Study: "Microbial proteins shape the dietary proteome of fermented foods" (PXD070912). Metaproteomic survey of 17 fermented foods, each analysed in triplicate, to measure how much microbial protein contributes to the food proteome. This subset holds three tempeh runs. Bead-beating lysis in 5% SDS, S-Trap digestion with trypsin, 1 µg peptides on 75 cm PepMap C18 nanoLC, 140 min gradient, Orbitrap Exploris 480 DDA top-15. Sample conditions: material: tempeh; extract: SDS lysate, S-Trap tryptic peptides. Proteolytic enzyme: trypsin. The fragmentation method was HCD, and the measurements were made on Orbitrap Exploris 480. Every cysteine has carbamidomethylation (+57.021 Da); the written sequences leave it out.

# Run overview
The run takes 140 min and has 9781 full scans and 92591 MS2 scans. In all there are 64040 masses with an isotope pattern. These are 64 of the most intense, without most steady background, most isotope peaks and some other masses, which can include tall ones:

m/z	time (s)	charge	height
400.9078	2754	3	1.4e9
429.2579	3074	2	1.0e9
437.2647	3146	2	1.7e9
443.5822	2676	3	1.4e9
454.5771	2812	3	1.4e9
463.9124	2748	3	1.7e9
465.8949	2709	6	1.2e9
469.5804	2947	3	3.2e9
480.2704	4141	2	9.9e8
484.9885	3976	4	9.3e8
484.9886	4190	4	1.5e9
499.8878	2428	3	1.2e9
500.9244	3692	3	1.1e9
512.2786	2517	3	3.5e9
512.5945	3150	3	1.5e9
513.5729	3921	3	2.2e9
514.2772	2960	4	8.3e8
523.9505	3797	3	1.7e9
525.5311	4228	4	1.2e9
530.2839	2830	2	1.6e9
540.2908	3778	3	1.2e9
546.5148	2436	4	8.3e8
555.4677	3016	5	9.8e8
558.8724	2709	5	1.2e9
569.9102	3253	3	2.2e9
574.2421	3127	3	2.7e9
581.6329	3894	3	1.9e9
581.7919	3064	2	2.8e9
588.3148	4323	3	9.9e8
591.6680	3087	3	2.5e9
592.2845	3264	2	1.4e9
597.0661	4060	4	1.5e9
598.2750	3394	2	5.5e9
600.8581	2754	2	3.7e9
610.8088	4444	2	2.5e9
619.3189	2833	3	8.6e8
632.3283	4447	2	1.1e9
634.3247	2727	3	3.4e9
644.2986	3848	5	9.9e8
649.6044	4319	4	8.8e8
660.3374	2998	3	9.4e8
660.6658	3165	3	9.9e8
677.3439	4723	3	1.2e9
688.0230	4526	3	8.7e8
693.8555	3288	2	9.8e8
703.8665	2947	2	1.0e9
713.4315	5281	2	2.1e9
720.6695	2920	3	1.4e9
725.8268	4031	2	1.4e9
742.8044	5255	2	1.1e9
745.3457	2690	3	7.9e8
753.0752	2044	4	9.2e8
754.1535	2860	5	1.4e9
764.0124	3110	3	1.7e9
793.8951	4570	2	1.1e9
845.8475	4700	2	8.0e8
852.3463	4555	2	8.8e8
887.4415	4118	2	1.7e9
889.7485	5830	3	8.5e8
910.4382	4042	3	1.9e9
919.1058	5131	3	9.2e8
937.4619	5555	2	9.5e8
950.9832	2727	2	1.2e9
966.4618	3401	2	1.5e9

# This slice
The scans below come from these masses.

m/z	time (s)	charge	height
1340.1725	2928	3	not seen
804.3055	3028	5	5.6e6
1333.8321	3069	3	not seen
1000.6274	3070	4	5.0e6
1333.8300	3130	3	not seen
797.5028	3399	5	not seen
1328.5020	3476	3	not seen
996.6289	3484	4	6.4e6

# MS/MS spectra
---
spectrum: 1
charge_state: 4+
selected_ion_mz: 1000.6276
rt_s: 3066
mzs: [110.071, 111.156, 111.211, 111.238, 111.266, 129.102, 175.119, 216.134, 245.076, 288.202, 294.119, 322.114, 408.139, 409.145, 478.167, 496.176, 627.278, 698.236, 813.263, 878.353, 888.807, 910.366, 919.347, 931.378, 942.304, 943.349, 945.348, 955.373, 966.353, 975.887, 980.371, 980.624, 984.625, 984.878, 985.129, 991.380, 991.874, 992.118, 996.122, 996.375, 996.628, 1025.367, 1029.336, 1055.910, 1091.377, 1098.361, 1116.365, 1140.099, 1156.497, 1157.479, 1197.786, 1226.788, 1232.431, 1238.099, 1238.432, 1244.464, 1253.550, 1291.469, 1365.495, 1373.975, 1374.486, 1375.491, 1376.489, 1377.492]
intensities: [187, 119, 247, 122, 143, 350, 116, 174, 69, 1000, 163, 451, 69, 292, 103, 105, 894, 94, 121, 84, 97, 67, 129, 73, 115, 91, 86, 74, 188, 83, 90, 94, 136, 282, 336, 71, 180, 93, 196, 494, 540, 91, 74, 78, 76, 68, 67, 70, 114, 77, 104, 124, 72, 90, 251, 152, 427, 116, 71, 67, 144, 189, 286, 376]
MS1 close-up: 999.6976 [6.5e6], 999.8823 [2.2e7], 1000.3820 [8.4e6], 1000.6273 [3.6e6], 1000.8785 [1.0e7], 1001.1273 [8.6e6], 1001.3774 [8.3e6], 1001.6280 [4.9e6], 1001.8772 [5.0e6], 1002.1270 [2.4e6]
Sequence: S[Dehydrated]DHSSSDDESSKPCCDLCMCTASM[Oxidation]PPQCHCADIR
Probability correct: 45%
Lower-ranked matches: SD[Dehydrated]HSSSDDESSKPCCDLCMCTASM[Oxidation]PPQCHCADIR, 20%; SDHS[Dehydrated]SSDDESSKPCCDLCMCTASM[Oxidation]PPQCHCADIR, 15%
Positional isomers that this scan does not fully resolve.
Identified fragments (first sequence): y1+ = 175.119 | y2+ = 288.202 | y7+ = 931.378 | y9+ = 1156.497 | y10+ = 1253.550 | y10++ = 627.278 | y15++ = 910.366 | y16++ = 975.887 | y17++ = 1055.910 | y22+++ = 919.347 | y30+++ = 1197.786 | y31+++ = 1226.788 | b3+ = 322.114 | b4+ = 409.145 | b5+ = 496.176 | b7+ = 698.236 | b8+ = 813.263 | b9+ = 942.304 | b10+ = 1029.336 | b11+ = 1116.365 | b12+ = 1244.464 | b16++ = 888.807 | b17++ = 945.348 | b18++ = 1025.367 | b24++ = 1373.975 | b32+++ = 1238.099 | b5-H2O+ = 478.167 | b11-H2O+ = 1098.361 | a3+ = 294.119 | p-CH4SO++++ = 984.625 | p-H2O++++ = 996.122 | p-NH3++++ = 996.375 | SK internal = 216.134 | DE internal = 245.076 | imm. H = 110.071 | p-CH4SO++++ 13C = 984.878 | p-CH4SO++++ 13C2 = 985.129 | p-NH3++++ 13C = 996.628 | b32+++ 13C = 1238.432 | b24++ 13C = 1374.486

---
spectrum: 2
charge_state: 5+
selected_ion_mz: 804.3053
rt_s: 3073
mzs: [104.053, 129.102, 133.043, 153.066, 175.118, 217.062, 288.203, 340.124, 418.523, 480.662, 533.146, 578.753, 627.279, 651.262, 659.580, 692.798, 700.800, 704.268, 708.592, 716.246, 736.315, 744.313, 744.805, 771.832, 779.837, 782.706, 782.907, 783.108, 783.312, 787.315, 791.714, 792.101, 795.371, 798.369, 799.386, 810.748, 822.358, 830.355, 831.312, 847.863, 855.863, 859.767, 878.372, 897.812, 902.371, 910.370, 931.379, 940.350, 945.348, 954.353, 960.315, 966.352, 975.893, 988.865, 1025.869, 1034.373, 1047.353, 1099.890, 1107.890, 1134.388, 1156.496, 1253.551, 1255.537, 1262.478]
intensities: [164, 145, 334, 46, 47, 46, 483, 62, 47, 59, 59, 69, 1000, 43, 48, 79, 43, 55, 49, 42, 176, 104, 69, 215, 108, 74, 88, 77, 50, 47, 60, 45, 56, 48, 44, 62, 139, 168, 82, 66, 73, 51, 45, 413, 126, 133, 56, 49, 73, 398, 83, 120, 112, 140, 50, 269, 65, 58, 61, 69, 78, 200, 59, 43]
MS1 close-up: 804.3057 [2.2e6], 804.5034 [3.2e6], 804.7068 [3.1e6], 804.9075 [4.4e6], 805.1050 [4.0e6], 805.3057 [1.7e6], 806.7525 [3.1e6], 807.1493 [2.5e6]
Sequence: SDHSSSDDESSKPCCDLCM[Oxidation]CTASMPPQCHCADIR
Probability correct: 70%
Lower-ranked matches: SDHSSSDDESSKPCCDLCMCTASM[Oxidation]PPQCHCADIR, 25%
Positional isomers that this scan does not fully resolve.
Identified fragments (first sequence): y1+ = 175.118 | y2+ = 288.203 | y7+ = 931.379 | y9+ = 1156.496 | y9++ = 578.753 | y10+ = 1253.551 | y10++ = 627.279 | y10+++ = 418.523 | y11++ = 692.798 | y12++ = 736.315 | y13++ = 771.832 | y14++ = 822.358 | y15++ = 902.371 | y16++ = 975.893 | y17+++ = 704.268 | b3+ = 340.124 | b7+ = 716.246 | b9+ = 960.315 | b9++ = 480.662 | b10+ = 1047.353 | b11+ = 1134.388 | b12+ = 1262.478 | b16++ = 897.812 | b17++ = 954.353 | b18++ = 1034.373 | b19++ = 1107.890 | b17-H2O++ = 945.348 | PCCD internal = 533.146 | imm. M = 104.053 | imm. C(cam) = 133.043

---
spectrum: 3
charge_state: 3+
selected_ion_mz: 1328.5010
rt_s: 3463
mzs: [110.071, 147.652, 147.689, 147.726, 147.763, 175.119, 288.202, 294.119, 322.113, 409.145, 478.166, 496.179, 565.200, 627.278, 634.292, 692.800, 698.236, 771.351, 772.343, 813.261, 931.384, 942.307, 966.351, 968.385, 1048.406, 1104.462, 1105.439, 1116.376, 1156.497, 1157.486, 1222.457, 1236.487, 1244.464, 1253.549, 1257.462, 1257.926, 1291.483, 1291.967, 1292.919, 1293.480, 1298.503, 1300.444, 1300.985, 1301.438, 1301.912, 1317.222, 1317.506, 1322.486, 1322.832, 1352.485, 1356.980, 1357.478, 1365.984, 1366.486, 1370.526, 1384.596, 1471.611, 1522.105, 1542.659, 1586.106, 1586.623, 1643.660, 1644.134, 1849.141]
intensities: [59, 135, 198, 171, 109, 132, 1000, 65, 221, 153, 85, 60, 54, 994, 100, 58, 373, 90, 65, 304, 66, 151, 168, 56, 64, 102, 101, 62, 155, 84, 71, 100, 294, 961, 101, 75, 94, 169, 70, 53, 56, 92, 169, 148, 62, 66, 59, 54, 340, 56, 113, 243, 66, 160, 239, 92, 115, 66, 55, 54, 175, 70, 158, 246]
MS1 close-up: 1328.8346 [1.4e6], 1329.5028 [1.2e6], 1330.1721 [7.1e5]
Sequence: S[Dehydrated]DHSSSDDESSKPCCDLCMCTASMPPQCHCADIR
Probability correct: 50%
Lower-ranked matches: SD[Dehydrated]HSSSDDESSKPCCDLCMCTASMPPQCHCADIR, 25%; SDHS[Dehydrated]SSDDESSKPCCDLCMCTASMPPQCHCADIR, 10%
Positional isomers that this scan does not fully resolve.
Identified fragments (first sequence): y1+ = 175.119 | y2+ = 288.202 | y5+ = 634.292 | y6+ = 771.351 | y7+ = 931.384 | y9+ = 1156.497 | y10+ = 1253.549 | y10++ = 627.278 | y11+ = 1384.596 | y11++ = 692.800 | y12+ = 1471.611 | y13+ = 1542.659 | y18++ = 1104.462 | y22++ = 1370.526 | y26++ = 1586.106 | b3+ = 322.113 | b4+ = 409.145 | b5+ = 496.179 | b7+ = 698.236 | b8+ = 813.261 | b9+ = 942.307 | b11+ = 1116.376 | b12+ = 1244.464 | b23++ = 1300.444 | b24++ = 1365.984 | b5-H2O+ = 478.166 | b6-H2O+ = 565.200 | b24-H2O++ = 1356.980 | b24-NH3++ = 1357.478 | a3+ = 294.119 | p-H2O+++ = 1322.486 | p-NH3+++ = 1322.832 | imm. H = 110.071 | b24++ 13C = 1366.486

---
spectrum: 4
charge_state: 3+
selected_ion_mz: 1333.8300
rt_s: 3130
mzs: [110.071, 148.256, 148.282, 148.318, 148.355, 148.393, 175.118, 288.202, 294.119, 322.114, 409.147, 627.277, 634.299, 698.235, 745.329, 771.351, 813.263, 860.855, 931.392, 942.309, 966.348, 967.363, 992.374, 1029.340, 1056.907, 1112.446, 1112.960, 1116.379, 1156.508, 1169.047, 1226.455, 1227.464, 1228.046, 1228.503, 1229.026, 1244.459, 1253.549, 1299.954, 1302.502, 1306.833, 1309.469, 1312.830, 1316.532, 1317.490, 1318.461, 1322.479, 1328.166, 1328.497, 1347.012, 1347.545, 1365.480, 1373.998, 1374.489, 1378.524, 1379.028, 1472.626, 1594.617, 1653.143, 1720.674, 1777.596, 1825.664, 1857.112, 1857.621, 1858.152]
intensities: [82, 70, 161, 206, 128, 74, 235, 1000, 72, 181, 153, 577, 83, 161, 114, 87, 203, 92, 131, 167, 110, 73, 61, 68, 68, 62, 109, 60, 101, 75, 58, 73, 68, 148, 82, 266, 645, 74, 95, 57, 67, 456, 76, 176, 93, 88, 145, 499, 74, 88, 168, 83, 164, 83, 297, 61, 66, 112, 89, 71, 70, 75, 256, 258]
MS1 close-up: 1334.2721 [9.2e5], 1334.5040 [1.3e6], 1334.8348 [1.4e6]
Sequence: S[Dehydrated]DHSSSDDESSKPCCDLCM[Oxidation]CTASMPPQCHCADIR
Probability correct: 20%
Lower-ranked matches: S[Dehydrated]DHSSSDDESSKPCCDLCMCTASM[Oxidation]PPQCHCADIR, 10%; SD[Dehydrated]HSSSDDESSKPCCDLCMCTASM[Oxidation]PPQCHCADIR, 5%
Positional isomers that this scan does not fully resolve.
Identified fragments (first sequence): y1+ = 175.118 | y2+ = 288.202 | y5+ = 634.299 | y6+ = 771.351 | y7+ = 931.392 | y9+ = 1156.508 | y10+ = 1253.549 | y10++ = 627.277 | y18++ = 1112.446 | y22++ = 1378.524 | b3+ = 322.114 | b4+ = 409.147 | b7+ = 698.235 | b8+ = 813.263 | b9+ = 942.309 | b10+ = 1029.340 | b11+ = 1116.379 | b12+ = 1244.459 | y16-NH3++ = 967.363 | b12-H2O+ = 1226.455 | b23-NH3++ = 1299.954 | b24-NH3++ = 1365.480 | a3+ = 294.119 | p-NH3+++ = 1328.166 | imm. H = 110.071 | b12-H2O+ 13C = 1227.464 | p-NH3+++ 13C = 1328.497

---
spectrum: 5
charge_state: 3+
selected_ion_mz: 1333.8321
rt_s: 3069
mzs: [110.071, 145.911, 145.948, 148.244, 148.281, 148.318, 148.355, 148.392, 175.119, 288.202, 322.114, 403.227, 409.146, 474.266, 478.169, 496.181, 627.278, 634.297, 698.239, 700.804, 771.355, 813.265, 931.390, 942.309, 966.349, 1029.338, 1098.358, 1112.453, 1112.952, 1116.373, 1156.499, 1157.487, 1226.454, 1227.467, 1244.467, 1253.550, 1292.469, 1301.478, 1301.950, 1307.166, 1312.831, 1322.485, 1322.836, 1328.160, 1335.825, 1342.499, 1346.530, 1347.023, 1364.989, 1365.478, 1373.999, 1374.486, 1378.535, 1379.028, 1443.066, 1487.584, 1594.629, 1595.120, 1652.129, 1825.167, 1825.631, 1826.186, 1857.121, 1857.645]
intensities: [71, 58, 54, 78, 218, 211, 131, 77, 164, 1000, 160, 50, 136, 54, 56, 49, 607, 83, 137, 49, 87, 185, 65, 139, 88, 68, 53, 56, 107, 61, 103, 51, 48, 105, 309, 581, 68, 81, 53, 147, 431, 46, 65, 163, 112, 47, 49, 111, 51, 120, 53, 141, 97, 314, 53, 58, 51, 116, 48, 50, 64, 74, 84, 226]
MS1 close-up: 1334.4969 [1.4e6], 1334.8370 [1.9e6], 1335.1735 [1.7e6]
Sequence: S[Dehydrated]DHSSSDDESSKPCCDLCMCTASM[Oxidation]PPQCHCADIR
Probability correct: 35%
Lower-ranked matches: S[Dehydrated]DHSSSDDESSKPCCDLCM[Oxidation]CTASMPPQCHCADIR, 30%; SD[Dehydrated]HSSSDDESSKPCCDLCMCTASM[Oxidation]PPQCHCADIR, 15%; SDHS[Dehydrated]SSDDESSKPCCDLCMCTASM[Oxidation]PPQCHCADIR, 5%
Positional isomers that this scan does not fully resolve.
Identified fragments (first sequence): y1+ = 175.119 | y2+ = 288.202 | y3+ = 403.227 | y4+ = 474.266 | y5+ = 634.297 | y6+ = 771.355 | y7+ = 931.390 | y9+ = 1156.499 | y10+ = 1253.550 | y10++ = 627.278 | y11++ = 700.804 | y18++ = 1112.453 | y22++ = 1378.535 | b3+ = 322.114 | b4+ = 409.146 | b5+ = 496.181 | b7+ = 698.239 | b8+ = 813.265 | b9+ = 942.309 | b10+ = 1029.338 | b11+ = 1116.373 | b12+ = 1244.467 | b5-H2O+ = 478.169 | b11-H2O+ = 1098.358 | b12-H2O+ = 1226.454 | b24-NH3++ = 1365.478 | p-NH3+++ = 1328.160 | imm. H = 110.071 | y18++ 13C = 1112.952

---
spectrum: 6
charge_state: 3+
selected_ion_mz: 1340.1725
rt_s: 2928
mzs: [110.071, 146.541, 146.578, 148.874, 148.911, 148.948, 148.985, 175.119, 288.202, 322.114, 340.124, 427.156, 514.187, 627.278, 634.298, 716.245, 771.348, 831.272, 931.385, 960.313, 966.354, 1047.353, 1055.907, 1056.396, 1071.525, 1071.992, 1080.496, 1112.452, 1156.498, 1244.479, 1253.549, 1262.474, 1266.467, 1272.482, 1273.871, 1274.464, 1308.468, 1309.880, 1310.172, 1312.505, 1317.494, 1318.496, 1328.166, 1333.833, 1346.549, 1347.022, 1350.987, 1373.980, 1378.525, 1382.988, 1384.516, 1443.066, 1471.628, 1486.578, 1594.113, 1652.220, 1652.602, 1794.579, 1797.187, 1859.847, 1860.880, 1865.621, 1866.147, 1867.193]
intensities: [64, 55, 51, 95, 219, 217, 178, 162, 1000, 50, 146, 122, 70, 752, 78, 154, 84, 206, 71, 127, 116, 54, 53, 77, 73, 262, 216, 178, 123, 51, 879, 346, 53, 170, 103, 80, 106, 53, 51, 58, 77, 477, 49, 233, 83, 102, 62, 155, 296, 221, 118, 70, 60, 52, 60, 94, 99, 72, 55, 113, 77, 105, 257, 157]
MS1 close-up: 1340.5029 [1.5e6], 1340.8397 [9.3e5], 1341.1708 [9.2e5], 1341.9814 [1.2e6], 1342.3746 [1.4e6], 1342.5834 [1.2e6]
Sequence: SDHSSSDDESSKPCCDLCM[Oxidation]CTASMPPQCHCADIR via the M+1 peak
Probability correct: 90%
Lower-ranked matches: SDHSSSDDESSKPCCDLCMCTASM[Oxidation]PPQCHCADIR via the M+1 peak, 5%
Positional isomers that this scan does not fully resolve.
Identified fragments (first sequence): y1+ = 175.119 | y2+ = 288.202 | y5+ = 634.298 | y6+ = 771.348 | y7+ = 931.385 | y9+ = 1156.498 | y10+ = 1253.549 | y10++ = 627.278 | y12+ = 1471.628 | y17++ = 1055.907 | y18++ = 1112.452 | y22++ = 1378.525 | y26++ = 1594.113 | y32+++ = 1272.482 | b3+ = 340.124 | b4+ = 427.156 | b5+ = 514.187 | b7+ = 716.245 | b8+ = 831.272 | b9+ = 960.313 | b10+ = 1047.353 | b12+ = 1262.474 | b24++ = 1382.988 | b3-H2O+ = 322.114 | b23-H2O++ = 1308.468 | b24-H2O++ = 1373.980 | p-CH4SO+++ = 1318.496 | p-H2O+++ = 1333.833 | imm. H = 110.071

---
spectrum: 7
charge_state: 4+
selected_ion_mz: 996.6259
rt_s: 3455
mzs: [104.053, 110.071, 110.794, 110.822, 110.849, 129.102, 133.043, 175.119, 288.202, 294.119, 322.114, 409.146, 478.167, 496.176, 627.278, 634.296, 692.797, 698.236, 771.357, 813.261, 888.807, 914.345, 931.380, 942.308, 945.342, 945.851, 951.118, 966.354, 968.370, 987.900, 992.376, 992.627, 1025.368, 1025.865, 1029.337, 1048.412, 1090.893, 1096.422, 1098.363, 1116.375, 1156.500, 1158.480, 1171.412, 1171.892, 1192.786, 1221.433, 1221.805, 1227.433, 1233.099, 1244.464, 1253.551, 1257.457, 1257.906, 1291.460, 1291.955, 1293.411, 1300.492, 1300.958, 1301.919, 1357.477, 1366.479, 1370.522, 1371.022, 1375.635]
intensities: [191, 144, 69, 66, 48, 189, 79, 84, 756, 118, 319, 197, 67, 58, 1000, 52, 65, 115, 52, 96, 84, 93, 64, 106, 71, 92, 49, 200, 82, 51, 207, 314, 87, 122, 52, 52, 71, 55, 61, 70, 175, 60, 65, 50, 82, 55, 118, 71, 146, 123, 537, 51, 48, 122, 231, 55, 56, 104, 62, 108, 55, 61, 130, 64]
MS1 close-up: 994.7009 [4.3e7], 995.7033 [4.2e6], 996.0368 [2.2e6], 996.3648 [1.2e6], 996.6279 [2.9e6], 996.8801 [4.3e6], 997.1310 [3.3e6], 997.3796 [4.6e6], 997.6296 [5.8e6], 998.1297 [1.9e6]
Sequence: S[Dehydrated]DHSSSDDESSKPCCDLCMCTASMPPQCHCADIR
Probability correct: 50%
Lower-ranked matches: SD[Dehydrated]HSSSDDESSKPCCDLCMCTASMPPQCHCADIR, 20%; SDHS[Dehydrated]SSDDESSKPCCDLCMCTASMPPQCHCADIR, 10%
Positional isomers that this scan does not fully resolve.
Identified fragments (first sequence): y1+ = 175.119 | y2+ = 288.202 | y5+ = 634.296 | y6+ = 771.357 | y7+ = 931.380 | y9+ = 1156.500 | y10+ = 1253.551 | y10++ = 627.278 | y11++ = 692.797 | y22++ = 1370.522 | b3+ = 322.114 | b4+ = 409.146 | b5+ = 496.176 | b7+ = 698.236 | b8+ = 813.261 | b9+ = 942.308 | b10+ = 1029.337 | b11+ = 1116.375 | b12+ = 1244.464 | b16++ = 888.807 | b17++ = 945.342 | b18++ = 1025.368 | b19++ = 1090.893 | b21++ = 1221.433 | b5-H2O+ = 478.167 | b11-H2O+ = 1098.363 | b12-NH3+ = 1227.433 | b23-H2O++ = 1291.460 | b23-NH3++ = 1291.955 | b24-NH3++ = 1357.477 | a3+ = 294.119 | p-NH3++++ = 992.376 | imm. M = 104.053 | imm. H = 110.071 | imm. C(cam) = 133.043 | b17++ 13C = 945.851 | p-NH3++++ 13C = 992.627 | b18++ 13C = 1025.865 | y22++ 13C = 1371.022

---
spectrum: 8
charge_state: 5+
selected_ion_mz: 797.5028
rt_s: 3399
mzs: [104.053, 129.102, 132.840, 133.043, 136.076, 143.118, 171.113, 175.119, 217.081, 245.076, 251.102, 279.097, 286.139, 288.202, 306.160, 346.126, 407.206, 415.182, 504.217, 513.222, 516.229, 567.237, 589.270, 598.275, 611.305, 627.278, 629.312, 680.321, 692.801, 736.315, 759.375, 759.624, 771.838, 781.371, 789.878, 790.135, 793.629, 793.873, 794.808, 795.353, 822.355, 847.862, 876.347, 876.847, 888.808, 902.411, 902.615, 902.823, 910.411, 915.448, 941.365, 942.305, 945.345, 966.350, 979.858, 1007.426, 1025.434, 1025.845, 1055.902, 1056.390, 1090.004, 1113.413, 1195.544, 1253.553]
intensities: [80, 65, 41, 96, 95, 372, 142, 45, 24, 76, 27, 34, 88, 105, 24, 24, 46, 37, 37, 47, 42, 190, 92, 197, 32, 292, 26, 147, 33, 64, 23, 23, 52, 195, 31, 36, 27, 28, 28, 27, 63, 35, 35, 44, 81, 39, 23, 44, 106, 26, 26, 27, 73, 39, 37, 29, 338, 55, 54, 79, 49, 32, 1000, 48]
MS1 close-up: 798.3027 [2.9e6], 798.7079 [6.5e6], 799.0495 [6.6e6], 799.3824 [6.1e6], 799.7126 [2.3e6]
Sequence: not identified

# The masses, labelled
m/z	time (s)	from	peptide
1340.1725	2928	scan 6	SDHSSSDDESSKPCCDLCM[Oxidation]CTASMPPQCHCADIR via the M+1 peak (site uncertain)
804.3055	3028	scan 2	SDHSSSDDESSKPCCDLCM[Oxidation]CTASMPPQCHCADIR (site uncertain)
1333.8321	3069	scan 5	S[Dehydrated]DHSSSDDESSKPCCDLCMCTASM[Oxidation]PPQCHCADIR (site uncertain)
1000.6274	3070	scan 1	S[Dehydrated]DHSSSDDESSKPCCDLCMCTASM[Oxidation]PPQCHCADIR (only a guess)
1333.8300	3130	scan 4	S[Dehydrated]DHSSSDDESSKPCCDLCM[Oxidation]CTASMPPQCHCADIR (only a guess)
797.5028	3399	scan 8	unassigned
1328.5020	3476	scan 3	S[Dehydrated]DHSSSDDESSKPCCDLCMCTASMPPQCHCADIR (site uncertain)
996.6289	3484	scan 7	S[Dehydrated]DHSSSDDESSKPCCDLCMCTASMPPQCHCADIR (site uncertain)